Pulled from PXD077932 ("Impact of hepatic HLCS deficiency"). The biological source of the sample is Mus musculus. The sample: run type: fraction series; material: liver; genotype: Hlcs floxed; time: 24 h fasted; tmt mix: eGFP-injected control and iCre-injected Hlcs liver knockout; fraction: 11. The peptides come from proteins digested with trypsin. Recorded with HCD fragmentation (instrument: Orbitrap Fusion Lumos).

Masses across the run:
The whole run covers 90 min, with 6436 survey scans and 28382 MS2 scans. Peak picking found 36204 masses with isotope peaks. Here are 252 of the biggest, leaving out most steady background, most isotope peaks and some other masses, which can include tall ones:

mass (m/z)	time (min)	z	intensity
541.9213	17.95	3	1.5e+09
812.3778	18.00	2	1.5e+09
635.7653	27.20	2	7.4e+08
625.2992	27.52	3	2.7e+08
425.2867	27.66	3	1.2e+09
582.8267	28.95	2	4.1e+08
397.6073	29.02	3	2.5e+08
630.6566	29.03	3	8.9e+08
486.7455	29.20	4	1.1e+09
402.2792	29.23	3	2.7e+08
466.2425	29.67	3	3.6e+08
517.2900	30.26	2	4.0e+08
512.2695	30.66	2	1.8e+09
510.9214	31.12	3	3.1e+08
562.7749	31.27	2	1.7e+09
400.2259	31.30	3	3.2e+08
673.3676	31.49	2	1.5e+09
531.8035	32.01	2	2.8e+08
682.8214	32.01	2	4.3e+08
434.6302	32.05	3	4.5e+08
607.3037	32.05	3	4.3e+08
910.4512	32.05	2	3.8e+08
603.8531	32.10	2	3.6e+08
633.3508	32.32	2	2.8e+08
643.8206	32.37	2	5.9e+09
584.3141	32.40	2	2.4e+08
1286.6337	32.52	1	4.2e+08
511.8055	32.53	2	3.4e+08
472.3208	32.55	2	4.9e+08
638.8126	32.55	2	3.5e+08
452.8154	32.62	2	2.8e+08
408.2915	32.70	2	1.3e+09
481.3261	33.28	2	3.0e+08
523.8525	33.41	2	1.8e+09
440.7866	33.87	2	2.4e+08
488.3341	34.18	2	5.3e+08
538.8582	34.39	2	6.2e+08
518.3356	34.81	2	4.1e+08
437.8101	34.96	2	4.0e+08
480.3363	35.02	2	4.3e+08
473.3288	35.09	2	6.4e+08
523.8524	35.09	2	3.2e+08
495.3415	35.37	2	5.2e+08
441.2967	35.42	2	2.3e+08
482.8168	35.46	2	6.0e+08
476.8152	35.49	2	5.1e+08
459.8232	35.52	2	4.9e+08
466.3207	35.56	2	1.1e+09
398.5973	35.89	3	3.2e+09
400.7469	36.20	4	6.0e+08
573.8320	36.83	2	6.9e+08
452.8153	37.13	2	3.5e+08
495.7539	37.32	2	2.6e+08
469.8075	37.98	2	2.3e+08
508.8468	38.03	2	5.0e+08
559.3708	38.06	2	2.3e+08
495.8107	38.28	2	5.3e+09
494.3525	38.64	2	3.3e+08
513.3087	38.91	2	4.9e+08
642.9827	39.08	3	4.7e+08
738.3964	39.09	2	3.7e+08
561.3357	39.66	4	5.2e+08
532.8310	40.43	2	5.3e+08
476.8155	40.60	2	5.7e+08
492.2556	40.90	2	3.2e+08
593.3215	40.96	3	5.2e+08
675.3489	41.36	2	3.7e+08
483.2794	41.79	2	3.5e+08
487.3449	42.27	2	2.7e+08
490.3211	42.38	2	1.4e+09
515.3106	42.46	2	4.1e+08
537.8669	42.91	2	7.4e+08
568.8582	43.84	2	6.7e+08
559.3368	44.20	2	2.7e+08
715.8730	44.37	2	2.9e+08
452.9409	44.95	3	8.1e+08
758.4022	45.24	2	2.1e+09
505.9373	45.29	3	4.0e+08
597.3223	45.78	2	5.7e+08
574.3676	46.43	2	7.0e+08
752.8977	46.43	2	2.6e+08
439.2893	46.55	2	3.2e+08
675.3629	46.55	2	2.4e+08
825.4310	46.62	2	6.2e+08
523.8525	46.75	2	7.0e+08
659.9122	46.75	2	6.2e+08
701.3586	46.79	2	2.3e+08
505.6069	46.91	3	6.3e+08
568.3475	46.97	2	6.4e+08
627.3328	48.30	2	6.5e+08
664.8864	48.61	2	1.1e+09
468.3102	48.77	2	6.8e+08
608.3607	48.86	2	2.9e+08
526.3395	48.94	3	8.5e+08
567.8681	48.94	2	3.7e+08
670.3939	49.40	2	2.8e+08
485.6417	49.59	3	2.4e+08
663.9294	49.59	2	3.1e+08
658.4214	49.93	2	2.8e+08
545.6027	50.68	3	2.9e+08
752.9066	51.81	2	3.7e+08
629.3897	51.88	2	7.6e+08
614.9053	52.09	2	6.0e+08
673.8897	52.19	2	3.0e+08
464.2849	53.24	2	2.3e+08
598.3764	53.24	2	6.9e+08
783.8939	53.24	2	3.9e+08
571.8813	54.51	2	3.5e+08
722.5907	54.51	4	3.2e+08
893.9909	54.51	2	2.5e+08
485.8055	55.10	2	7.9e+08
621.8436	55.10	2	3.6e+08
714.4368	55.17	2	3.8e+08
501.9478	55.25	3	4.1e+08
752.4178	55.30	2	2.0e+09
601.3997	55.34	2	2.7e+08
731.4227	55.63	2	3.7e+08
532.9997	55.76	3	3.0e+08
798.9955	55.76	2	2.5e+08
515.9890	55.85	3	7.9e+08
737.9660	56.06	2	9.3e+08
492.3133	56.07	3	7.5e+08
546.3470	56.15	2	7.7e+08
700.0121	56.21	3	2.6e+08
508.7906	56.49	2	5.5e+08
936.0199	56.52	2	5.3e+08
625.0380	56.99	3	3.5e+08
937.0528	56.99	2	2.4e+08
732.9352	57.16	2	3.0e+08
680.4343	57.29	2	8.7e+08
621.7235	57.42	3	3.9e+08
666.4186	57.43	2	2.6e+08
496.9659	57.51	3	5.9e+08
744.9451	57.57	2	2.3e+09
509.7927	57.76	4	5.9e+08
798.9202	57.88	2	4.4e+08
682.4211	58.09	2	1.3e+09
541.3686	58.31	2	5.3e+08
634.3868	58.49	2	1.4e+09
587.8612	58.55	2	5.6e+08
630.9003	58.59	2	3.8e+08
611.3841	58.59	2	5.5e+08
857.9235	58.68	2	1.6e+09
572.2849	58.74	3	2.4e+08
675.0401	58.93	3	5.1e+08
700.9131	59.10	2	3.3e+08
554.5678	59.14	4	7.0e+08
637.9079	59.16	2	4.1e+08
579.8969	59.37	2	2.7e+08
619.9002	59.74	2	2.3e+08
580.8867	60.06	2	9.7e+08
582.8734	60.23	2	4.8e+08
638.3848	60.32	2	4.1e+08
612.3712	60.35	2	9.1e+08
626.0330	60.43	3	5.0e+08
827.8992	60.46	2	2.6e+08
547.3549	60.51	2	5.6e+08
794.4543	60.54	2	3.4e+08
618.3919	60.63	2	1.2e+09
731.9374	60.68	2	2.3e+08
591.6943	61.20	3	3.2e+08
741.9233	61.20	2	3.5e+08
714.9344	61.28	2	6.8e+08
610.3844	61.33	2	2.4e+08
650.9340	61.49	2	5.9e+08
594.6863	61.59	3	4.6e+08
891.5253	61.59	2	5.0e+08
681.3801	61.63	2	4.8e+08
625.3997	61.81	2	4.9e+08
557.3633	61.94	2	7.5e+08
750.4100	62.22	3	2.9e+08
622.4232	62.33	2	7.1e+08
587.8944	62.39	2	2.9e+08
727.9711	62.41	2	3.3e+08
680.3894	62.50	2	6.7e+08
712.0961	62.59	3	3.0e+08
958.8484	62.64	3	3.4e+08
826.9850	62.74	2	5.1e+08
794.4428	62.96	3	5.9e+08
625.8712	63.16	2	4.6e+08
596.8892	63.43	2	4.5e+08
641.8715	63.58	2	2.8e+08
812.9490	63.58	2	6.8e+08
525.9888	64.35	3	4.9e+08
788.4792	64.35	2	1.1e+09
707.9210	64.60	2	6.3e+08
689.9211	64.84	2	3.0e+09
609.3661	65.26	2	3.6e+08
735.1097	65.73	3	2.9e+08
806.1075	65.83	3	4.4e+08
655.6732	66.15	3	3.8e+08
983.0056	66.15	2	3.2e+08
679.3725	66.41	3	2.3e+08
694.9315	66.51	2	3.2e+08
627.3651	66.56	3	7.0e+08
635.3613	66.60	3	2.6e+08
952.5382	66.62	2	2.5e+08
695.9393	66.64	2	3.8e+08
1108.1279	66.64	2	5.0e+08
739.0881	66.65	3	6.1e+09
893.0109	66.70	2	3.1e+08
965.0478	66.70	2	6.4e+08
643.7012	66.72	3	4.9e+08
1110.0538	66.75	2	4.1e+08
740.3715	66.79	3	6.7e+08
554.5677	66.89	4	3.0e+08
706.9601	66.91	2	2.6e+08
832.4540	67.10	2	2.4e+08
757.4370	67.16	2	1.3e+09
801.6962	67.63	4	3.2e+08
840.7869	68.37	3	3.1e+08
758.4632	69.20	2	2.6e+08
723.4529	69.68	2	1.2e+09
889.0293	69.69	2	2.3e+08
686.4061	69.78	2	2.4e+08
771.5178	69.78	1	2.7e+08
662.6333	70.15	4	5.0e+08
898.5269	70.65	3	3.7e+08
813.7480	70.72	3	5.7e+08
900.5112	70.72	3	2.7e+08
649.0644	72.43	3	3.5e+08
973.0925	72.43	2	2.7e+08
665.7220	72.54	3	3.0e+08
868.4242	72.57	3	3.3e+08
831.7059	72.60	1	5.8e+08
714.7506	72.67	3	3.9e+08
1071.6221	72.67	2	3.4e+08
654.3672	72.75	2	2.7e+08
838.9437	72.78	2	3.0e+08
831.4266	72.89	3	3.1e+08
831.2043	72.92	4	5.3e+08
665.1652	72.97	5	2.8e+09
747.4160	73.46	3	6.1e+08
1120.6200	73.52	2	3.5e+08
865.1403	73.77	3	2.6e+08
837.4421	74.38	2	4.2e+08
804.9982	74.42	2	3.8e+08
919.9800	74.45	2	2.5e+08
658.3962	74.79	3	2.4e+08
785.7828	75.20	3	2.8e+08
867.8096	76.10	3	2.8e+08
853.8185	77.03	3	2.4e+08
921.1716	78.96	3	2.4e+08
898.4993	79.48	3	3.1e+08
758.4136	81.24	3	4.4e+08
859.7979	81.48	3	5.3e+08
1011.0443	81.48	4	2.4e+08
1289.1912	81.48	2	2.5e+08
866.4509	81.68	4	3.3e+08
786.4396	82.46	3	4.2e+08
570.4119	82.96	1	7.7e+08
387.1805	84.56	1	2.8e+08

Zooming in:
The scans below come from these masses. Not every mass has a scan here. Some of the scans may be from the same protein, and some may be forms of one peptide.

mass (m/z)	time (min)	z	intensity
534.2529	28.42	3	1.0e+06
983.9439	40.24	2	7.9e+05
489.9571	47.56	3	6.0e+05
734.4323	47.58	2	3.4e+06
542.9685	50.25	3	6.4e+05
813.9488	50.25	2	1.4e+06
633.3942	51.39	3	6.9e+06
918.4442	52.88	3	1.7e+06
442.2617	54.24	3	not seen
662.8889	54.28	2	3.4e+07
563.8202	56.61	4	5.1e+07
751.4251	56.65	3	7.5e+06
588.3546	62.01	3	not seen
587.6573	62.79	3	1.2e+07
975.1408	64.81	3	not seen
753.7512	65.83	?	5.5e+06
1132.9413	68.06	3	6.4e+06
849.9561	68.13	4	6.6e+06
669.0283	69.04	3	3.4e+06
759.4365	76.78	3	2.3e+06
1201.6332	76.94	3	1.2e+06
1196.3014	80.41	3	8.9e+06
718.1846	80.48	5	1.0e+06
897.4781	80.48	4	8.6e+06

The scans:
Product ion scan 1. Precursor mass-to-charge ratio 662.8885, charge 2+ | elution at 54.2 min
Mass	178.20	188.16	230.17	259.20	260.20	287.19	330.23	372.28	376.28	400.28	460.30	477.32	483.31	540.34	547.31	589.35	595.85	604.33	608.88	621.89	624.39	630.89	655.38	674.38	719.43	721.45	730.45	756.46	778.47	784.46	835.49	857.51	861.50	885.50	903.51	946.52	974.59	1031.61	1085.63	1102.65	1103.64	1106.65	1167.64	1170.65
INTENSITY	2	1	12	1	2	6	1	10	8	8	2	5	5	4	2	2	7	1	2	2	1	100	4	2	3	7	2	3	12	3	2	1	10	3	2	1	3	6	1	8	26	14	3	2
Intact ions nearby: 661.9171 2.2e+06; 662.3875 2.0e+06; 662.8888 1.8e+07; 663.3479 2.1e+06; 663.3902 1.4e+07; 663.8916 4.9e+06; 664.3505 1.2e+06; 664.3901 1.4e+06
Possible peptides:
1) (tmt)-GLM(ox)GPFTK(tmt) - very high
From: Alpha-aminoadipic semialdehyde synthase, mitochondrial (Aass, Q99K67)
Explained peaks:
230.17  whole tag
259.20  a(1)
287.19  b(1)
372.28  a(2)
376.28  y(1)
400.28  b(2)
460.30  y(2)-17
477.32  y(2)
483.31  b(3)-64
540.34  b(4)-64
547.31  b(3)
604.33  b(4)
624.39  y(3)
630.89  p-64(2+)
721.45  y(4)
778.47  y(5)
784.46  b(6)-64
861.50  y(6)-64
885.50  b(7)-64
974.59  y(7)-64

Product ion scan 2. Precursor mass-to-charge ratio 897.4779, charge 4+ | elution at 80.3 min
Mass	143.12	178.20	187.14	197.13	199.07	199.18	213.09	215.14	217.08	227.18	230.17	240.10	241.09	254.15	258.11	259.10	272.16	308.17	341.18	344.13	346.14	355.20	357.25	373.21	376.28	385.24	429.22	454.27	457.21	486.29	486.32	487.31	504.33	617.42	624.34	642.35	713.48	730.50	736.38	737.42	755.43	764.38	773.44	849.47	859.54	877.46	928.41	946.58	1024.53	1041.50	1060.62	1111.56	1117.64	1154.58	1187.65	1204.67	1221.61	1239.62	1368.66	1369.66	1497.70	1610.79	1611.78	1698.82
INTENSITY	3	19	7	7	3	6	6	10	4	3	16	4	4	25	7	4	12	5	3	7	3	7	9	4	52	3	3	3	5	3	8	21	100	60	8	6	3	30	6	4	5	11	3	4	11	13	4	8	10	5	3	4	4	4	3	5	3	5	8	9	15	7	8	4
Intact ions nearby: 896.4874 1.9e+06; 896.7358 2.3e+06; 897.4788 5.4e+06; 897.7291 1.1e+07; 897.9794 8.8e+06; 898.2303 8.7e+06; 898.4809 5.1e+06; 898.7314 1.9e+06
Possible peptides:
1) LTGLTSSIPDMILGHLFSQEELSGNSELIQK(tmt) - high
From: Protein NDRG2 (Ndrg2, Q9QYG0)
Explained peaks:
187.14  a(2)
197.13  b(2)-18
199.07  internal-SE-18
199.18  internal-IL-28
213.09  internal-PD
215.14  b(2)
217.08  internal-SE
227.18  internal-IL
230.17  whole tag
240.10  internal-QE-18
241.09  internal-SGN-18
254.15  b(3)-18
258.11  internal-QE
259.10  internal-SGN
272.16  b(3)
308.17  internal-LGH
344.13  internal-PDM
346.14  internal-SGNS
357.25  a(4)
373.21  internal-TGLT
376.28  y(1)
385.24  b(4)
457.21  internal-IPDM
486.29  b(5)
486.32  y(2)-18
487.31  y(2)-17
504.33  y(2)
617.42  y(3)
642.35  b(7)-18
713.48  y(4)-17
730.50  y(4)
755.43  b(8)-18
773.44  b(8)
859.54  y(5)
946.58  y(6)
1060.62  y(7)
1117.64  y(8)
1187.65  y(9)-17
1204.67  y(9)

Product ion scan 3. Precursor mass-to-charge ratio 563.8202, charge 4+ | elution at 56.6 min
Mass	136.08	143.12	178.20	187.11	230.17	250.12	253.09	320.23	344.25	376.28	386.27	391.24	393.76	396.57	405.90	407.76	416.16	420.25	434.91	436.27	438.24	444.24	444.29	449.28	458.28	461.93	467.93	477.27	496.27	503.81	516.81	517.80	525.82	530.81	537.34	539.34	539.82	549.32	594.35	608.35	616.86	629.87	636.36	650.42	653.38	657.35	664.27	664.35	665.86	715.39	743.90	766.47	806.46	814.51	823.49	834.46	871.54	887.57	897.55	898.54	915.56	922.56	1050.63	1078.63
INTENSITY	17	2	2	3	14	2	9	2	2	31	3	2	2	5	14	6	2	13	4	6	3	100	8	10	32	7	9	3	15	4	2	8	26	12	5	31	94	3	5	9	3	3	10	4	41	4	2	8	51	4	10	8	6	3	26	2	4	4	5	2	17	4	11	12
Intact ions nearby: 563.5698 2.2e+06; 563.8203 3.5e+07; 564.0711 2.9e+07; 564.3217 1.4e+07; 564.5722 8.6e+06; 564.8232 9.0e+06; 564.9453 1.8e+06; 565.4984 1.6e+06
Possible peptides:
1) (tmt)-RPAIFTYHDVGLNYK(tmt) - very high
From: Protein NDRG2 (Ndrg2, Q9QYG0)
Explained peaks:
136.08  Y immonium
230.17  whole tag
253.09  internal-HD
376.28  y(1)
386.27  b(1)
405.90  b(8)(3+)
407.76  b(5)(2+)
416.16  internal-YHD
444.24  b(9)(3+)
449.28  b(6)-18(2+)
458.28  b(6)(2+)
477.27  b(10)(3+)
496.27  b(11)(3+)
530.81  b(7)-18(2+)
537.34  b(3)-17
539.34  y(2)
539.82  b(7)(2+)
608.35  b(8)(2+)
636.36  y(3)-17
650.42  b(4)-17
653.38  y(3)
657.35  b(9)-17(2+)
665.86  b(9)(2+)
715.39  b(10)(2+)
743.90  b(11)(2+)
766.47  y(4)
806.46  y(5)-17
814.51  b(5)
823.49  y(5)
887.57  a(6)
897.55  b(6)-18
898.54  b(6)-17
915.56  b(6)
922.56  y(6)
1050.63  a(7)
1078.63  b(7)

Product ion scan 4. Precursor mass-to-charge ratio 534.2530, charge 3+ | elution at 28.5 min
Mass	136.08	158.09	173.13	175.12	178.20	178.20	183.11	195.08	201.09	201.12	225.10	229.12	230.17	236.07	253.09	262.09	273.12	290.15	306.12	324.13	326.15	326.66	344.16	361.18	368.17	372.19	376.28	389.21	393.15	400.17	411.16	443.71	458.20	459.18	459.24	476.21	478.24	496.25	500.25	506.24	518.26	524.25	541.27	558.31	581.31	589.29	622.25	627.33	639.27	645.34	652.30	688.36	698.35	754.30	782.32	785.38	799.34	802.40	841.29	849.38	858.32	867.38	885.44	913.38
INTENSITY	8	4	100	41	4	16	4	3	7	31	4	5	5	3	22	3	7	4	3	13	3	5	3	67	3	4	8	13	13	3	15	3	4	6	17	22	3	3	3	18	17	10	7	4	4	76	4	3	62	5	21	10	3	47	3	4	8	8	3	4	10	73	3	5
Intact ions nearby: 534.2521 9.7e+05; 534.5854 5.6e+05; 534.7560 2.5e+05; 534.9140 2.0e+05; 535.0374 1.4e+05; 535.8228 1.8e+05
Possible peptides:
1) DHASIQM(ox)NVAEVDR - very high
From: Small ribosomal subunit protein eS21 (Rps21, Q9CQR2)
Explained peaks:
158.09  y(1)-17
175.12  y(1)
225.10  a(2)
253.09  b(2)
273.12  y(2)-17
290.15  y(2)
306.12  b(3)-18
324.13  b(3)
326.66  b(6)(2+)
372.19  y(3)-17
389.21  y(3)
393.15  b(4)-18
400.17  b(7)(2+)
411.16  b(4)
496.25  a(5)
500.25  y(4)-18
506.24  b(5)-18
518.26  y(4)
524.25  b(5)
589.29  y(5)
652.30  b(6)
688.36  y(6)
782.32  b(7)-17
785.38  y(7)-17
799.34  b(7)
802.40  y(7)
885.44  y(8)-64
913.38  b(8)

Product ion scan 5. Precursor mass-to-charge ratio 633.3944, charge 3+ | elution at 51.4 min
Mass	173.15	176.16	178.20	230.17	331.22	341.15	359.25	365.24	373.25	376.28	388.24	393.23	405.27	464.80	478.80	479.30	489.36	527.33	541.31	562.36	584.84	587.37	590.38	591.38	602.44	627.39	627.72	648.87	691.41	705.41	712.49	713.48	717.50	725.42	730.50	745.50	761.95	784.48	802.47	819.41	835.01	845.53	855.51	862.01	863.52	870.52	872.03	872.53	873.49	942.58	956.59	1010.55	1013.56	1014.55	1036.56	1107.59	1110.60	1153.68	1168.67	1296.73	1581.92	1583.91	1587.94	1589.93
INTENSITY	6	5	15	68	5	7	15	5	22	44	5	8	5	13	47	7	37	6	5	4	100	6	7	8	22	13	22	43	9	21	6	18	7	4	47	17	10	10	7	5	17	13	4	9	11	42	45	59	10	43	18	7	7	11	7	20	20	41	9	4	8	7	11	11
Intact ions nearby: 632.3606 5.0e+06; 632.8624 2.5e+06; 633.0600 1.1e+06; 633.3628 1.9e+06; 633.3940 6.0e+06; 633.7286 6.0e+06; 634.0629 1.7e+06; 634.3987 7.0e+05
Possible peptides:
1) (tmt)-TGK(tmt)PNPDQLLK(tmt) - very high
From: 3-hydroxyanthranilate 3,4-dioxygenase (Haao, Q78JT3)
Explained peaks:
230.17  whole tag
331.22  b(1)
341.15  internal-PDQ
373.25  b(3)(2+)
376.28  y(1)
388.24  b(2)
478.80  b(5)(2+)
489.36  y(2)
527.33  b(6)(2+)
584.84  b(7)(2+)
602.44  y(3)
627.39  p-18(3+)
627.72  p-17(3+)
648.87  b(8)(2+)
705.41  b(9)(2+)
712.49  y(4)-18
713.48  y(4)-17
717.50  a(3)
730.50  y(4)
745.50  b(3)
761.95  b(10)(2+)
784.48  y(10)(2+)
845.53  y(5)
942.58  y(6)
956.59  b(5)
1153.68  y(8)
1168.67  b(7)
1296.73  b(8)

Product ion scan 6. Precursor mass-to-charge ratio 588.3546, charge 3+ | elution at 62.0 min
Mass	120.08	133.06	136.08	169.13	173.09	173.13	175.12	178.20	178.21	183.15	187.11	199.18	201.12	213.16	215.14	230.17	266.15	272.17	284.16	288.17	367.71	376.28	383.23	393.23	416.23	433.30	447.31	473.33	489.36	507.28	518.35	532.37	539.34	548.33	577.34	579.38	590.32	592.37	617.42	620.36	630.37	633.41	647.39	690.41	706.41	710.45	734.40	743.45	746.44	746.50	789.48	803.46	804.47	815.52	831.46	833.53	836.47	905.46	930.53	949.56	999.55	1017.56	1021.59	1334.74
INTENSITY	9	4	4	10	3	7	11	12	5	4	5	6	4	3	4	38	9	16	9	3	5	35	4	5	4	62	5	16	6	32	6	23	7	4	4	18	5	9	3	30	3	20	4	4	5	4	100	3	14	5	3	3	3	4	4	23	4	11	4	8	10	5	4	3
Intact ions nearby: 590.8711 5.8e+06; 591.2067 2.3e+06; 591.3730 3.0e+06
Possible peptides:
1) (tmt)-YNINPVSLTVGK(tmt) - very high
From: Alpha-aminoadipic semialdehyde synthase, mitochondrial (Aass, Q99K67)
Explained peaks:
136.08  Y immonium
173.13  internal-SL-28
187.11  internal-VS
201.12  internal-SL
215.14  internal-LT
230.17  whole tag
266.15  internal-PVS-18
284.16  internal-PVS
376.28  y(1)
393.23  b(1)
433.30  y(2)
507.28  b(2)
532.37  y(3)
592.37  a(3)
620.36  b(3)
633.41  y(4)
706.41  a(4)
734.40  b(4)
746.50  y(5)
803.46  a(5)
815.52  y(6)-18
831.46  b(5)
833.53  y(6)
930.53  b(6)
999.55  b(7)-18
1017.56  b(7)

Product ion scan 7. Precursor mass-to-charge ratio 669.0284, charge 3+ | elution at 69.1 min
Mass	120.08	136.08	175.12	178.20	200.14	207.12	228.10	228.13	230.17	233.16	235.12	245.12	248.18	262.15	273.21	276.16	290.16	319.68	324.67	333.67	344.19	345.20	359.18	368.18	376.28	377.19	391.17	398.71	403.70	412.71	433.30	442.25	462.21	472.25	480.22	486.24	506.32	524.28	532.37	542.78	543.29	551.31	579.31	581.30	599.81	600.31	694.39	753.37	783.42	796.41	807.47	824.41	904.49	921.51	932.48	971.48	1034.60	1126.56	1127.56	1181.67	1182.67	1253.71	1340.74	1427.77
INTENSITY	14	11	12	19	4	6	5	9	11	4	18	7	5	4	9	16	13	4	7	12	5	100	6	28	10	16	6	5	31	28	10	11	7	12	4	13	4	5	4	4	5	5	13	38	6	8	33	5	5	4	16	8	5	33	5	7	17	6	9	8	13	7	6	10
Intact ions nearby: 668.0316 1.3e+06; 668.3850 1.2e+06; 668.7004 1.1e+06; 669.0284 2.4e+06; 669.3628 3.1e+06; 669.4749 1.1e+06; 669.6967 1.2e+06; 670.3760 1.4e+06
Possible peptides:
1) (tmt)-DPHSSAFLNLIGYVSR - very high
From: Biliverdin reductase A (Blvra, Q9CY64)
Explained peaks:
120.08  F immonium
136.08  Y immonium
175.12  y(1)
200.14  internal-LN-28
207.12  internal-PH-28
228.13  internal-LN
230.17  whole tag
235.12  internal-PH
245.12  y(2)-17
262.15  y(2)
290.16  b(3)(2+)
324.67  b(4)-18(2+)
333.67  b(4)(2+)
344.19  y(3)-17
345.20  b(1)
368.18  b(5)-18(2+)
377.19  b(5)(2+)
403.70  b(6)-18(2+)
412.71  b(6)(2+)
442.25  b(2)
480.22  internal-PHSSA
486.24  b(7)(2+)
524.28  y(4)
542.78  b(8)(2+)
543.29  b(8)(2+) isotope
551.31  a(3)
579.31  b(3)
581.30  y(5)
599.81  b(9)(2+)
600.31  b(9)(2+) isotope
694.39  y(6)
753.37  b(5)
796.41  a(6)
807.47  y(7)
824.41  b(6)
904.49  y(8)-17
921.51  y(8)
971.48  b(7)
1034.60  y(9)
1181.67  y(10)

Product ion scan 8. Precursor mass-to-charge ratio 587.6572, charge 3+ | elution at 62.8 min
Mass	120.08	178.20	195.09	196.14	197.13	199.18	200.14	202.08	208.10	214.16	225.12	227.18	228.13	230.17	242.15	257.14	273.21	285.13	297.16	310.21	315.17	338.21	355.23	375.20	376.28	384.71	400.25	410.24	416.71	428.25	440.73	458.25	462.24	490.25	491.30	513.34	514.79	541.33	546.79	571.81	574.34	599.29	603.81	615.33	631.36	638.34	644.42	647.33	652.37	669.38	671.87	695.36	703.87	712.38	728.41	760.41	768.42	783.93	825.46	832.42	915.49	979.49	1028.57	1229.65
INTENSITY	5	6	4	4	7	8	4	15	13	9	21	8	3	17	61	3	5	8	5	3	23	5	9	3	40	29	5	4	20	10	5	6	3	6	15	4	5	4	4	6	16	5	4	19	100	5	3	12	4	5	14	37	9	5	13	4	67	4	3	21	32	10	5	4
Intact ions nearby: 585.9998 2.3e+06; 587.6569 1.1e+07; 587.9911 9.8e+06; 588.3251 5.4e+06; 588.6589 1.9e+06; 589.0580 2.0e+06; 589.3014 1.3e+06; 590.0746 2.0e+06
Possible peptides:
1) LQLLSNLFHGM(ox)DK(tmt) - very high
From: Eukaryotic translation initiation factor 3 subunit M (Eif3m, Q99JX4)
Explained peaks:
120.08  F immonium
214.16  a(2)
225.12  b(2)-17
230.17  whole tag
242.15  b(2)
297.16  internal-LSN-18
315.17  internal-LSN
338.21  b(3)-17
355.23  b(3)
375.20  internal-NLF
376.28  y(1)
384.71  y(5)-64(2+)
416.71  y(5)(2+)
428.25  internal-LLSN
458.25  y(6)-64(2+)
462.24  internal-SNLF
490.25  y(6)(2+)
491.30  y(2)
514.79  y(7)-64(2+)
546.79  y(7)(2+)
571.81  y(8)-64(2+)
574.34  y(3)-64
603.81  y(8)(2+)
615.33  y(9)-64(2+)
631.36  y(4)-64
638.34  y(3)
647.33  y(9)(2+)
652.37  b(6)-17
671.87  y(10)-64(2+)
695.36  y(4)
703.87  y(10)(2+)
728.41  y(11)-64(2+)
760.41  y(11)(2+)
768.42  y(5)-64
832.42  y(5)
915.49  y(6)-64
979.49  y(6)
1028.57  y(7)-64
1229.65  y(9)-64

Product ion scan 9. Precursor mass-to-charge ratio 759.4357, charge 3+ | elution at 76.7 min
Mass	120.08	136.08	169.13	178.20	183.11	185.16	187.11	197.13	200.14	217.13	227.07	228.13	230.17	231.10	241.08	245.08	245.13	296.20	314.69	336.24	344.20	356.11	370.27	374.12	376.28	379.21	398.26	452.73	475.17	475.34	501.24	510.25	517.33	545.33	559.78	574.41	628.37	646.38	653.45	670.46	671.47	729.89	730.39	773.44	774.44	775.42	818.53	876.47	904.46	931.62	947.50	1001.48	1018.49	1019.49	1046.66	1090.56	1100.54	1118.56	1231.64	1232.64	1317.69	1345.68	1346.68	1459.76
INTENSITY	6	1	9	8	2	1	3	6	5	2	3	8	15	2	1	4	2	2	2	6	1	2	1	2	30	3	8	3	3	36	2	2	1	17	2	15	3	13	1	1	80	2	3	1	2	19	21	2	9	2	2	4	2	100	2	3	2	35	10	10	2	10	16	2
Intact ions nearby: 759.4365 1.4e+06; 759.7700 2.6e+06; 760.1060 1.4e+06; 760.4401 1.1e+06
Possible peptides:
1) (tmt)-PAFTEEDVLNIFPVVK(tmt) - very high
From: Clustered mitochondria protein homolog (Cluh, Q5SW19)
Explained peaks:
120.08  F immonium
169.13  internal-PV-28
197.13  internal-PV
200.14  internal-LN-28
217.13  internal-FP-28
227.07  internal-ED-18
228.13  internal-LN
230.17  whole tag
231.10  internal-TE
245.08  internal-ED
245.13  internal-FP
296.20  internal-PVV
336.24  y(4)(2+)
344.20  internal-FPV
356.11  internal-EED-18
370.27  a(2)
374.12  internal-EED
376.28  y(1)
398.26  b(2)
475.17  internal-TEED
475.34  y(2)
517.33  a(3)
545.33  b(3)
574.41  y(3)
628.37  b(4)-18
646.38  b(4)
653.45  y(4)-18
671.47  y(4)
775.42  b(5)
818.53  y(5)
876.47  a(6)
904.46  b(6)
931.62  y(6)
1001.48  b(7)-18
1019.49  b(7)
1090.56  a(8)
1100.54  b(8)-18
1118.56  b(8)
1231.64  b(9)
1232.64  b(9) isotope
1317.69  a(10)
1345.68  b(10)
1346.68  b(10) isotope

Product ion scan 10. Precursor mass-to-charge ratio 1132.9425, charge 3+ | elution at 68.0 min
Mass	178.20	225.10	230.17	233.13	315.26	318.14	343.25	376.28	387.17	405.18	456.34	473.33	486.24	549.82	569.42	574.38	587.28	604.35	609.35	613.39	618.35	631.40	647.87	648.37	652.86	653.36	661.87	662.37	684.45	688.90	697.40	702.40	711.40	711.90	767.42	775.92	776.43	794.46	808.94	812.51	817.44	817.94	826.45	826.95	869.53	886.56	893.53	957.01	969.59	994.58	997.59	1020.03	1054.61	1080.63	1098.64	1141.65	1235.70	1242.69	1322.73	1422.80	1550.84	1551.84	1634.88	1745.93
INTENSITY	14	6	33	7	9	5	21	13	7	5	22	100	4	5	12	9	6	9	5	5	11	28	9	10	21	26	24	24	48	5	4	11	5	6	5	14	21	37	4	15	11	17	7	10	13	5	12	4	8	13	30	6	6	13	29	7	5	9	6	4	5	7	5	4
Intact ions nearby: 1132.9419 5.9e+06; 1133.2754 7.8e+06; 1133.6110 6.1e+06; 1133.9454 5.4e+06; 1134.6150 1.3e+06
Possible peptides:
1) (tmt)-ILLDQGQTHSVETPYGSVTFTVYGTPK(tmt) - very high
From: Protein NDRG2 (Ndrg2, Q9QYG0)
Explained peaks:
225.10  internal-HS
230.17  whole tag
315.26  a(1)
318.14  internal-PYG
343.25  b(1)
376.28  y(1)
405.18  internal-PYGS
456.34  b(2)
473.33  y(2)
569.42  b(3)
574.38  y(3)
609.35  b(9)-18(2+)
613.39  y(4)-18
618.35  b(9)(2+)
631.40  y(4)
652.86  b(10)-18(2+)
653.36  b(10)-18(2+) isotope
661.87  b(10)(2+)
662.37  b(10)(2+) isotope
684.45  b(4)
702.40  b(11)-18(2+)
711.40  b(11)(2+)
711.90  b(11)(2+) isotope
775.92  b(12)(2+)
776.43  b(12)(2+) isotope
794.46  y(5)
812.51  b(5)
817.44  b(13)-18(2+)
817.94  b(13)-18(2+) isotope
826.45  b(13)(2+)
826.95  b(13)(2+) isotope
869.53  b(6)
893.53  y(6)
969.59  a(7)
994.58  y(7)
997.59  b(7)
1020.03  b(17)-17(2+)
1080.63  b(8)-18
1098.64  b(8)
1141.65  y(8)
1235.70  b(9)
1242.69  y(9)
1322.73  b(10)
1550.84  b(12)
1551.84  b(12) isotope
1745.93  y(14)

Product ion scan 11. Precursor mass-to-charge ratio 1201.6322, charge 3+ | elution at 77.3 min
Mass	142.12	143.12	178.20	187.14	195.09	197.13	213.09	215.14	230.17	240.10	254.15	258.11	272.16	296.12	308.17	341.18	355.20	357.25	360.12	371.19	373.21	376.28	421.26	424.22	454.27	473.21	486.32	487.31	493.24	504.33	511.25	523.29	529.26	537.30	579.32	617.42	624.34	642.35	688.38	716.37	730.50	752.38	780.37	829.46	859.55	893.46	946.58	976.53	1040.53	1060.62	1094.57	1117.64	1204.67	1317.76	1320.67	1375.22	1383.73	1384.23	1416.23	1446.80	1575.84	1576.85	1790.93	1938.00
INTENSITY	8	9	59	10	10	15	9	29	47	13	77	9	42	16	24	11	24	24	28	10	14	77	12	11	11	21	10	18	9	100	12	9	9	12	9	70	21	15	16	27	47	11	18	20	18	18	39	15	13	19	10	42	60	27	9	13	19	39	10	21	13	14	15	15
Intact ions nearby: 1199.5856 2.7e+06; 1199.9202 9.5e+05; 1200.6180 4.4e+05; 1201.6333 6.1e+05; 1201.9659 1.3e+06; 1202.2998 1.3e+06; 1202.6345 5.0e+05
Compared with scan 2, this peptide measures about 15.99 Da heavier. The peaks in common include that scan's y(2), y(3), y(4), y(5), y(6), y(7), y(8) and y(9).
Possible peptides:
1) LTGLTSSIPDM(ox)ILGHLFSQEELSGNSELIQK(tmt) - high
From: Protein NDRG2 (Ndrg2, Q9QYG0)
Explained peaks:
187.14  a(2)
195.09  internal-GH
197.13  b(2)-18
213.09  internal-PD
215.14  b(2)
230.17  whole tag
240.10  internal-QE-18
254.15  b(3)-18
258.11  internal-QE
272.16  b(3)
308.17  internal-LGH
360.12  internal-PDM(ox)
373.21  internal-TGLT
376.28  y(1)
421.26  internal-ILGH
473.21  internal-IPDM(ox)
486.32  y(2)-18
487.31  y(2)-17
504.33  y(2)
617.42  y(3)
642.35  b(7)-18
730.50  y(4)
859.55  y(5)
946.58  y(6)
1060.62  y(7)
1094.57  y(17)(2+)
1117.64  y(8)
1204.67  y(9)
1317.76  y(10)
1446.80  y(11)
1575.84  y(12)
1576.85  y(12) isotope
1790.93  y(14)
1938.00  y(15)

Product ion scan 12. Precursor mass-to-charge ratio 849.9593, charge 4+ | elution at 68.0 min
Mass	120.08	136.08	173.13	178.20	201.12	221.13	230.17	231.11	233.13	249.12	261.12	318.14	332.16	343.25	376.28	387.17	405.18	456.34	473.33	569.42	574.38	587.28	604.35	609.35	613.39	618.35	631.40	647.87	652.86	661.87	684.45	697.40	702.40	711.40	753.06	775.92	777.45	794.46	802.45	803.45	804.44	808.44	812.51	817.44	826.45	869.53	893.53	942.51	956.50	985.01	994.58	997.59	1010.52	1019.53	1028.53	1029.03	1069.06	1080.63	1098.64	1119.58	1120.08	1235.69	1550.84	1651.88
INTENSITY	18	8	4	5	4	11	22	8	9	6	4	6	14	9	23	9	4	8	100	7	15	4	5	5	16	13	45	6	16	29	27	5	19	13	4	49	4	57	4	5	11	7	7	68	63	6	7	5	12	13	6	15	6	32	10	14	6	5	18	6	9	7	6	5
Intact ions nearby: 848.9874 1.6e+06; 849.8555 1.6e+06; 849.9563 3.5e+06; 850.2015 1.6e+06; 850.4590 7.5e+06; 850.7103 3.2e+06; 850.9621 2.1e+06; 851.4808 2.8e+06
The same neutral mass as scan 10, in a different charge state and at about the same time. Shared peaks include that scan's b(13)(2+), y(1), y(2), y(3), y(4), y(5), y(6) and y(7).
Possible peptides:
1) (tmt)-ILLDQGQTHSVETPYGSVTFTVYGTPK(tmt) - very high
From: Protein NDRG2 (Ndrg2, Q9QYG0)
Explained peaks:
120.08  F immonium
136.08  Y immonium
173.13  internal-VT-28
201.12  internal-VT
221.13  internal-TF-28
230.17  whole tag
231.11  internal-TF-18
233.13  internal-PY-28
249.12  internal-TF
261.12  internal-PY
318.14  internal-PYG
343.25  b(1)
376.28  y(1)
405.18  internal-PYGS
456.34  b(2)
473.33  y(2)
569.42  b(3)
574.38  y(3)
609.35  b(9)-18(2+)
613.39  y(4)-18
618.35  b(9)(2+)
631.40  y(4)
652.86  b(10)-18(2+)
661.87  b(10)(2+)
684.45  b(4)
702.40  b(11)-18(2+)
711.40  b(11)(2+)
775.92  b(12)(2+)
794.46  y(5)
812.51  b(5)
817.44  b(13)-18(2+)
826.45  b(13)(2+)
869.53  b(6)
893.53  y(6)
956.50  b(15)(2+)
985.01  b(16)(2+)
994.58  y(7)
997.59  b(7)
1019.53  b(17)-18(2+)
1028.53  b(17)(2+)
1029.03  b(17)(2+) isotope
1069.06  b(18)-18(2+)
1080.63  b(8)-18
1098.64  b(8)
1119.58  b(19)-18(2+)
1120.08  b(19)-17(2+)
1235.69  b(9)
1550.84  b(12)
1651.88  b(13)

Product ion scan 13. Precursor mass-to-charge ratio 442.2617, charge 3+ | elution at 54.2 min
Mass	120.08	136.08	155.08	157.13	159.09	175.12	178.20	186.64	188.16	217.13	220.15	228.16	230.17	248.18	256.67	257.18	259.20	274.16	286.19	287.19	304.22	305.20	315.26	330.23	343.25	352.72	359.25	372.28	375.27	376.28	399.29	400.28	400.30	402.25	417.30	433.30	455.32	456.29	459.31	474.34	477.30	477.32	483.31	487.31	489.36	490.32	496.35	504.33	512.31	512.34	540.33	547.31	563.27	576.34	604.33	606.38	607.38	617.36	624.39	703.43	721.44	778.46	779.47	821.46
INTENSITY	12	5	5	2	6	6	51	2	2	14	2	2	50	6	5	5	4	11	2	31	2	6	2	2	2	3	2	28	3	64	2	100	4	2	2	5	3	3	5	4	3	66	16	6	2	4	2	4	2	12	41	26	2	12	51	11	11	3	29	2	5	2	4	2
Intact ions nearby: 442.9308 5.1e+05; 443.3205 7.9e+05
The same neutral mass as scan 1, at another charge and at about the same time. Shared peaks include scan 1's b(2), b(3), b(4), y(1), y(2), y(3), y(4) and y(5).
Possible peptides:
1) (tmt)-GLM(ox)GPFTK(tmt) - very high
From: Alpha-aminoadipic semialdehyde synthase, mitochondrial (Aass, Q99K67)
Explained peaks:
120.08  F immonium
155.08  internal-GP
230.17  whole tag
259.20  a(1)
287.19  b(1)
359.25  y(1)-17
372.28  a(2)
376.28  y(1)
400.28  b(2)
459.31  y(2)-18
477.32  y(2)
483.31  b(3)-64
540.33  b(4)-64
547.31  b(3)
576.34  a(4)
604.33  b(4)
606.38  y(3)-18
624.39  y(3)
703.43  y(4)-18
721.44  y(4)
778.46  y(5)

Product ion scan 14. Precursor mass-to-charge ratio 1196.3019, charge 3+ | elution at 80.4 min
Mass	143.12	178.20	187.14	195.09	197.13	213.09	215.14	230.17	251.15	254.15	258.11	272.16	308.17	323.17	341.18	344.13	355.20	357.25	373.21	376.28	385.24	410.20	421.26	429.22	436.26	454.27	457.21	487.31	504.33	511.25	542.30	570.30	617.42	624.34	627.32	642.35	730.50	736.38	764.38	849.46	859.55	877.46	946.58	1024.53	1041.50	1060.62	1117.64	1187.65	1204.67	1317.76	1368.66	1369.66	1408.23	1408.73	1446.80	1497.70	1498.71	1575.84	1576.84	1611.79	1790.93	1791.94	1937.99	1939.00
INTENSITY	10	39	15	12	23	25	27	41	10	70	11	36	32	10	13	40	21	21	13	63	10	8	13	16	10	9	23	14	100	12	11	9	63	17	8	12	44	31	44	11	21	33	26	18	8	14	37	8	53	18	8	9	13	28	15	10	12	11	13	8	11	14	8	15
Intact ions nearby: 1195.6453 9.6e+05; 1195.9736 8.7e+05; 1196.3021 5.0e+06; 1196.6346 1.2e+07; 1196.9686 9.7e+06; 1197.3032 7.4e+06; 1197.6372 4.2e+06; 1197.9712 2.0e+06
Same neutral mass as scan 2, in a different charge state and at about the same time. Recurring here: that scan's y(2), y(3), y(4), y(5), y(6), y(7), y(8) and y(9).
Possible peptides:
1) LTGLTSSIPDMILGHLFSQEELSGNSELIQK(tmt) - very high
From: Protein NDRG2 (Ndrg2, Q9QYG0)
Explained peaks:
187.14  a(2)
195.09  internal-GH
197.13  b(2)-18
213.09  internal-PD
215.14  b(2)
230.17  whole tag
251.15  internal-HL
254.15  b(3)-18
258.11  internal-QE
272.16  b(3)
308.17  internal-LGH
344.13  internal-PDM
357.25  a(4)
373.21  internal-TGLT
376.28  y(1)
385.24  b(4)
421.26  internal-ILGH
457.21  internal-IPDM
487.31  y(2)-17
504.33  y(2)
570.30  internal-PDMIL
617.42  y(3)
627.32  internal-PDMILG
642.35  b(7)-18
730.50  y(4)
859.55  y(5)
946.58  y(6)
1060.62  y(7)
1117.64  y(8)
1187.65  y(9)-17
1204.67  y(9)
1317.76  y(10)
1446.80  y(11)
1575.84  y(12)
1576.84  y(12) isotope
1790.93  y(14)
1791.94  y(14) isotope
1937.99  y(15)
1939.00  y(15) isotope

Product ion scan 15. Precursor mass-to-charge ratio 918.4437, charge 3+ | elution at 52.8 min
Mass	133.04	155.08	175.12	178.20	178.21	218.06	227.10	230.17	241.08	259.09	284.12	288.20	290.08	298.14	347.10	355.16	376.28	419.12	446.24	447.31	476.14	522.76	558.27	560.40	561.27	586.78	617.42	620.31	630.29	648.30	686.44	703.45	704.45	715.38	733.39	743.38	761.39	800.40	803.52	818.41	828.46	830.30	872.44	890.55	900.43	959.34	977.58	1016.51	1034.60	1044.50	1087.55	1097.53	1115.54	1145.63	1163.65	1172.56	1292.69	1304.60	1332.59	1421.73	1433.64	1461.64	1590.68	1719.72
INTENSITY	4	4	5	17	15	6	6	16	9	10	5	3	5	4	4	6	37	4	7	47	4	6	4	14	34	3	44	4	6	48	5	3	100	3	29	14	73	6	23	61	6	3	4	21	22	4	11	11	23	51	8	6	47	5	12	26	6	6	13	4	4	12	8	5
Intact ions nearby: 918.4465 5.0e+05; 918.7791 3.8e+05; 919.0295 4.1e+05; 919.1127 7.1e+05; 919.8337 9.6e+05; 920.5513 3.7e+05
Possible peptides:
1) (tmt)-SEDSIGPEAGC(cam)EEEGSSVSGLAK(tmt) - very high
From: Clustered mitochondria protein homolog (Cluh, Q5SW19)
Explained peaks:
133.04  C(cam) immonium
155.08  internal-GP
218.06  internal-GC(cam)
227.10  internal-PE
230.17  whole tag
241.08  internal-EE-18
259.09  internal-EE
284.12  internal-GPE
290.08  internal-C(cam)E
298.14  internal-PEA
347.10  internal-GC(cam)E
355.16  internal-GPEA
376.28  y(1)
419.12  internal-C(cam)EE
446.24  b(2)
447.31  y(2)
476.14  internal-GC(cam)EE
560.40  y(3)
561.27  b(3)
617.42  y(4)
620.31  a(4)
630.29  b(4)-18
648.30  b(4)
686.44  y(5)-18
704.45  y(5)
733.39  a(5)
743.38  b(5)-18
761.39  b(5)
800.40  b(6)-18
803.52  y(6)
818.41  b(6)
890.55  y(7)
977.58  y(8)
1016.51  a(8)
1034.60  y(9)
1044.50  b(8)
1087.55  a(9)
1097.53  b(9)-18
1115.54  b(9)
1145.63  y(10)-18
1163.65  y(10)
1172.56  b(10)
1292.69  y(11)
1304.60  a(11)
1332.59  b(11)
1421.73  y(12)
1433.64  a(12)
1461.64  b(12)
1590.68  b(13)
1719.72  b(14)

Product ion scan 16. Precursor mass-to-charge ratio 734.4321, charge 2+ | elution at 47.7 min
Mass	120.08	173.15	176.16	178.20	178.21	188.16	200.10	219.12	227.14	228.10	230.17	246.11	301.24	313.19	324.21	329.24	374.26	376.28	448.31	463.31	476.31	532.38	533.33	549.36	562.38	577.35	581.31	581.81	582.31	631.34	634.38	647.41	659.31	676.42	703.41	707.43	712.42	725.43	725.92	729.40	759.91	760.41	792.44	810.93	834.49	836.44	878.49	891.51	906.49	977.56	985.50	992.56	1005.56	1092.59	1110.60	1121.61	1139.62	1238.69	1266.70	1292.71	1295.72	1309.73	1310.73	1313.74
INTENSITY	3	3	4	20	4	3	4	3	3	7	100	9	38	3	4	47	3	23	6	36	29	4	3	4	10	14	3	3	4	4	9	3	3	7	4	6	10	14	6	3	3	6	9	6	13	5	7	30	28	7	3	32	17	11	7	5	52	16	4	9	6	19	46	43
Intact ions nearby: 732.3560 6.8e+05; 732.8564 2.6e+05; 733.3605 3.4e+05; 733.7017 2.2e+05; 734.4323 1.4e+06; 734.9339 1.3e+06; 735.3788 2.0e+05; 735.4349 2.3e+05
Possible peptides:
1) (tmt)-VFTGTGNVSK(tmt) - very high
From: Alpha-aminoadipic semialdehyde synthase, mitochondrial (Aass, Q99K67)
Explained peaks:
120.08  F immonium
230.17  whole tag
301.24  a(1)
329.24  b(1)
376.28  y(1)
448.31  a(2)
463.31  y(2)
476.31  b(2)
549.36  a(3)
562.38  y(3)
577.35  b(3)
634.38  b(4)
676.42  y(4)
725.43  p-18(2+)
725.92  p-17(2+)
792.44  b(6)
834.49  y(6)
878.49  a(7)
891.51  y(7)
906.49  b(7)
977.56  a(8)
992.56  y(8)
1005.56  b(8)
1092.59  b(9)
1121.61  y(9)-18
1139.62  y(9)

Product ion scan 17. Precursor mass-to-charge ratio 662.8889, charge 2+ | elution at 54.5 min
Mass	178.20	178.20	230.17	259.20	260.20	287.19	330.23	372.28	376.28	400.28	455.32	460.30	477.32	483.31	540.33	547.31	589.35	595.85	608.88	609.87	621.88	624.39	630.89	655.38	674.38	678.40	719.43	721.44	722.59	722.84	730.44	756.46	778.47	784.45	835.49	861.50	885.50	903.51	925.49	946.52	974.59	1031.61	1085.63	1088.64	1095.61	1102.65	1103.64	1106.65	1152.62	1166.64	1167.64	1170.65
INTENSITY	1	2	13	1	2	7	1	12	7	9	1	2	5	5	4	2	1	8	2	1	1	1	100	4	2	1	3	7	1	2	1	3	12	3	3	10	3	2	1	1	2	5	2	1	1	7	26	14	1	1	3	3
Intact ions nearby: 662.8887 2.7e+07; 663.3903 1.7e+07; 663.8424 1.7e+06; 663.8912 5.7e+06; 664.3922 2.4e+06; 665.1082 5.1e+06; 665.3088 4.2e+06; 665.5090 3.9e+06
Same neutral mass as scan 13, at another charge and at about the same time. The peaks in common include scan 13's b(1), b(2), b(3), y(1), y(2), y(3), y(4) and y(5).
Possible peptides:
1) (tmt)-GLM(ox)GPFTK(tmt) - very high
From: Alpha-aminoadipic semialdehyde synthase, mitochondrial (Aass, Q99K67)
Explained peaks:
230.17  whole tag
259.20  a(1)
287.19  b(1)
372.28  a(2)
376.28  y(1)
400.28  b(2)
460.30  y(2)-17
477.32  y(2)
483.31  b(3)-64
540.33  b(4)-64
547.31  b(3)
624.39  y(3)
630.89  p-64(2+)
721.44  y(4)
778.47  y(5)
784.45  b(6)-64
861.50  y(6)-64
885.50  b(7)-64
974.59  y(7)-64

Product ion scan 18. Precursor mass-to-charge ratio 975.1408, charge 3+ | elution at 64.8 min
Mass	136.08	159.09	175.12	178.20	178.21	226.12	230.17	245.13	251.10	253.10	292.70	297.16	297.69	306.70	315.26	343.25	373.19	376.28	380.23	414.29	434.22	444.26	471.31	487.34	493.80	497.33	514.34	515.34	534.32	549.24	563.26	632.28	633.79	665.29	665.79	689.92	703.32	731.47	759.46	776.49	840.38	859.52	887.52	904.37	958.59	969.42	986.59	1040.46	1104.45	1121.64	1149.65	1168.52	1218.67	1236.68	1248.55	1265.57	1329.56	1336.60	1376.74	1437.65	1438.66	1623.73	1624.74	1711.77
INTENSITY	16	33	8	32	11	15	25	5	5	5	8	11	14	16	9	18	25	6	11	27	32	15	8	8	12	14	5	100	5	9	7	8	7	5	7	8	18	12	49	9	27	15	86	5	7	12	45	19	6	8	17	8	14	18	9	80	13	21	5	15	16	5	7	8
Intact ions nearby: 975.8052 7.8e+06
Possible peptides:
1) (tmt)-IATPFQVYSWTAPQAEHAM(ox)DC(cam)VR - very high
From: Clustered mitochondria protein homolog (Cluh, Q5SW19)
Explained peaks:
136.08  Y immonium
159.09  W immonium
175.12  y(1)
226.12  internal-PQ
230.17  whole tag
245.13  internal-PF
251.10  internal-YS
297.16  internal-APQ
315.26  a(1)
343.25  b(1)
373.19  internal-PFQ
414.29  b(2)
434.22  y(3)
487.34  a(3)
497.33  b(3)-18
515.34  b(3)
549.24  y(4)
563.26  internal-PQAEH
632.28  y(5)-64
665.29  y(11)(2+)
665.79  y(11)(2+) isotope
703.32  y(6)-64
731.47  a(5)
759.46  b(5)
840.38  y(7)-64
859.52  a(6)
887.52  b(6)
904.37  y(7)
958.59  a(7)
969.42  y(16)(2+)
986.59  b(7)
1040.46  y(9)-64
1104.45  y(9)
1149.65  b(8)
1168.52  y(10)-64
1218.67  b(9)-18
1236.68  b(9)
1265.57  y(11)-64
1329.56  y(11)
1336.60  y(12)-64
1437.65  y(13)-64
1438.66  y(13)-64 isotope
1623.73  y(14)-64
1624.74  y(14)-64 isotope

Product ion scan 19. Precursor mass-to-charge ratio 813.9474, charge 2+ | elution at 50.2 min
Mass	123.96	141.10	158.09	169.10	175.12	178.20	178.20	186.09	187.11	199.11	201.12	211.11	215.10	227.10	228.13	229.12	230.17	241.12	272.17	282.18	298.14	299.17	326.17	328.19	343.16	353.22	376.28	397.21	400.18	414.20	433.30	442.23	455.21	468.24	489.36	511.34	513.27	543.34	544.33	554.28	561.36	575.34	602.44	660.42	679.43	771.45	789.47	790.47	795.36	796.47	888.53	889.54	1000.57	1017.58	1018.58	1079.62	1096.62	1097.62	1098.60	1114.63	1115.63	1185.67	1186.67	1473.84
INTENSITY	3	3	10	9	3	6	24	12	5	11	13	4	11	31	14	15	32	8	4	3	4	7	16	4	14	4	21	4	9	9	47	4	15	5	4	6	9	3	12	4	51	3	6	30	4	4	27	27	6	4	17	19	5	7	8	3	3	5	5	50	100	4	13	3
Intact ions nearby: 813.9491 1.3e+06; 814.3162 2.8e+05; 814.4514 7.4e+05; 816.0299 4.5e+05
Possible peptides:
1) VDINAPEVEVQGK(tmt) - very high
From: AHNAK nucleoprotein (Ahnak, E9Q616)
Explained peaks:
187.11  a(2)
215.10  b(2)
230.17  whole tag
298.14  internal-APE
299.17  internal-INA
326.17  internal-PEV
328.19  b(3)
343.16  internal-DIN
376.28  y(1)
397.21  internal-APEV
414.20  internal-DINA
433.30  y(2)
442.23  b(4)
455.21  internal-PEVE
513.27  b(5)
543.34  y(3)-18
544.33  y(3)-17
554.28  internal-PEVEV
561.36  y(3)
660.42  y(4)
771.45  y(5)-18
789.47  y(5)
790.47  y(5) isotope
888.53  y(6)
889.54  y(6) isotope
1017.58  y(7)
1018.58  y(7) isotope
1096.62  y(8)-18
1114.63  y(8)
1185.67  y(9)

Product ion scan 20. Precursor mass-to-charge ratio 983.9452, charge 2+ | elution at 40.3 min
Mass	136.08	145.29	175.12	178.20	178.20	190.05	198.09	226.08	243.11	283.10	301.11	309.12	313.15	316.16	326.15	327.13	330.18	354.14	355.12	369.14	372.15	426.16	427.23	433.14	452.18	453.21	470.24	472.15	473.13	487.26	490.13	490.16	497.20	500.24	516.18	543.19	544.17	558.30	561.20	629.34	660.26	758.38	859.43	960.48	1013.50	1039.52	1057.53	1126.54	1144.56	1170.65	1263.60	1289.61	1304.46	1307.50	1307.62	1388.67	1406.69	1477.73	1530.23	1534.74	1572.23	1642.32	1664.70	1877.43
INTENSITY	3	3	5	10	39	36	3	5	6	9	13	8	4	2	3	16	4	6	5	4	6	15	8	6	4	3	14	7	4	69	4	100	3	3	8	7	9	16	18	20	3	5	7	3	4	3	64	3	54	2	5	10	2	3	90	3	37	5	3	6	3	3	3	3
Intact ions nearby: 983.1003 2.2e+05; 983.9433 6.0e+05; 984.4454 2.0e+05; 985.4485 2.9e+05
Possible peptides:
1) (ac)-M(ox)ENGAVYSPTTEAAPGTGR - very high
From: CKLF-like MARVEL transmembrane domain-containing protein 6 (Cmtm6, Q9CZ69)
Explained peaks:
136.08  Y immonium
175.12  y(1)
190.05  b(1)
243.11  internal-NGA
283.10  internal-ENG-18
301.11  internal-ENG
313.15  internal-PGTG
316.16  y(3)-17
369.14  b(3)-64
372.15  internal-ENGA
426.16  b(4)-64
433.14  b(3)
470.24  y(5)-17
472.15  b(4)-18
473.13  b(4)-17
487.26  y(5)
490.16  b(4)
497.20  b(5)-64
500.24  internal-PTTEA
543.19  b(5)-18
544.17  b(5)-17
558.30  y(6)
561.20  b(5)
629.34  y(7)
660.26  b(6)
758.38  y(8)
859.43  y(9)
960.48  y(10)
1039.52  y(11)-18
1057.53  y(11)
1126.54  y(12)-18
1144.56  y(12)
1289.61  y(13)-18
1307.62  y(13)
1388.67  y(14)-18
1406.69  y(14)
1477.73  y(15)
1534.74  y(16)

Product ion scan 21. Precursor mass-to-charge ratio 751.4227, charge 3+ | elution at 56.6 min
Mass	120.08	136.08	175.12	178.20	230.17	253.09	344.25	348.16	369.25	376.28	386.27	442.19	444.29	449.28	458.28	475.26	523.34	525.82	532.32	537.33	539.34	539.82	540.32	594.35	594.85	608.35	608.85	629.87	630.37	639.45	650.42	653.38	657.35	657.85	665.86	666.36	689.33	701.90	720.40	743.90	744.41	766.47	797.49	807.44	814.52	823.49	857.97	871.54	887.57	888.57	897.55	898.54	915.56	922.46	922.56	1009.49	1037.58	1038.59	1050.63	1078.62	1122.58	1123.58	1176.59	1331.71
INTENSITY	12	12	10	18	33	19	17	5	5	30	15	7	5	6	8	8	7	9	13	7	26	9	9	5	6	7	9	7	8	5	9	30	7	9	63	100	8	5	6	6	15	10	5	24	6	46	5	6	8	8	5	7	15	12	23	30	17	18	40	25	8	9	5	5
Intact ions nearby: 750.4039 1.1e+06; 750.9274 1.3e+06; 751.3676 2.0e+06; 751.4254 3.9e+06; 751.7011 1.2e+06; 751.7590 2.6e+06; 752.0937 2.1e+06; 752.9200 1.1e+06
The same neutral mass as scan 3, in a different charge state and at about the same time. Recurring here: scan 3's b(9)(2+), b(11)(2+), y(1), y(2), y(3), y(4), y(5) and y(6).
Possible peptides:
1) (tmt)-RPAIFTYHDVGLNYK(tmt) - very high
From: Protein NDRG2 (Ndrg2, Q9QYG0)
Explained peaks:
120.08  F immonium
136.08  Y immonium
230.17  whole tag
253.09  internal-HD
376.28  y(1)
386.27  b(1)
449.28  b(6)-18(2+)
458.28  b(6)(2+)
537.33  b(3)-17
539.34  y(2)
539.82  b(7)(2+)
540.32  b(7)(2+) isotope
608.35  b(8)(2+)
608.85  b(8)(2+) isotope
650.42  b(4)-17
653.38  y(3)
657.35  b(9)-17(2+)
657.85  b(9)-17(2+) isotope
665.86  b(9)(2+)
666.36  b(9)(2+) isotope
743.90  b(11)(2+)
766.47  y(4)
797.49  b(5)-17
814.52  b(5)
823.49  y(5)
887.57  a(6)
888.57  a(6) isotope
897.55  b(6)-18
898.54  b(6)-17
915.56  b(6)
922.56  y(6)
1037.58  y(7)
1038.59  y(7) isotope
1050.63  a(7)
1078.62  b(7)

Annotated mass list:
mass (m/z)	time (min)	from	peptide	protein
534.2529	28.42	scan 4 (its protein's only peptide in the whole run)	DHASIQM(ox)NVAEVDR	Rps21 (rests on one peptide)
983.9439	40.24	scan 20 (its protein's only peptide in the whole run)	(ac)-M(ox)ENGAVYSPTTEAAPGTGR	Cmtm6 (rests on one peptide)
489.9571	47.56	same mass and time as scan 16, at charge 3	(tmt)-VFTGTGNVSK(tmt)	Aass
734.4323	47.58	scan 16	(tmt)-VFTGTGNVSK(tmt)	Aass
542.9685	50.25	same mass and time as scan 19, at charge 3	VDINAPEVEVQGK(tmt)	Ahnak
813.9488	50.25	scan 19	VDINAPEVEVQGK(tmt)	Ahnak
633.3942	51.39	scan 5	(tmt)-TGK(tmt)PNPDQLLK(tmt)	Haao
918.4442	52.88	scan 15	(tmt)-SEDSIGPEAGC(cam)EEEGSSVSGLAK(tmt)	Cluh
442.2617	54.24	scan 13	(tmt)-GLM(ox)GPFTK(tmt)	Aass
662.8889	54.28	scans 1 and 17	(tmt)-GLM(ox)GPFTK(tmt)	Aass
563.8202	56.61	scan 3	(tmt)-RPAIFTYHDVGLNYK(tmt)	Ndrg2
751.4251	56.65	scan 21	(tmt)-RPAIFTYHDVGLNYK(tmt)	Ndrg2
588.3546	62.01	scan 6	(tmt)-YNINPVSLTVGK(tmt)	Aass
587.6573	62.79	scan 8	LQLLSNLFHGM(ox)DK(tmt)	Eif3m
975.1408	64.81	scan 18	(tmt)-IATPFQVYSWTAPQAEHAM(ox)DC(cam)VR	Cluh
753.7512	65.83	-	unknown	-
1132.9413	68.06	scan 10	(tmt)-ILLDQGQTHSVETPYGSVTFTVYGTPK(tmt)	Ndrg2
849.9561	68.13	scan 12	(tmt)-ILLDQGQTHSVETPYGSVTFTVYGTPK(tmt)	Ndrg2
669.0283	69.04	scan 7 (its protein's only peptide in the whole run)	(tmt)-DPHSSAFLNLIGYVSR	Blvra (rests on one peptide)
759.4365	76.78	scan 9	(tmt)-PAFTEEDVLNIFPVVK(tmt)	Cluh
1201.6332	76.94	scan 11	LTGLTSSIPDM(ox)ILGHLFSQEELSGNSELIQK(tmt)	Ndrg2
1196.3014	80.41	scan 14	LTGLTSSIPDMILGHLFSQEELSGNSELIQK(tmt)	Ndrg2
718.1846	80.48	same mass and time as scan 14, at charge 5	LTGLTSSIPDMILGHLFSQEELSGNSELIQK(tmt)	Ndrg2
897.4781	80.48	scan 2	LTGLTSSIPDMILGHLFSQEELSGNSELIQK(tmt)	Ndrg2

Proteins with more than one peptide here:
- Scans 1, 6, 13, 16 and 17: 3 peptides of Alpha-aminoadipic semialdehyde synthase, mitochondrial (Aass, Q99K67). These scans cover residues 220-229, 524-535 and 894-901 of its 926 residues.
- Scans 2, 3, 10, 11, 12, 14 and 21: 3 peptides of Protein NDRG2 (Ndrg2, Q9QYG0). These scans cover residues 33-59, 62-76 and 186-216 of its 371 residues.
- Scans 9, 15 and 18: 3 peptides of Clustered mitochondria protein homolog (Cluh, Q5SW19). These scans cover residues 313-335, 655-677 and 956-971 of its 1315 residues.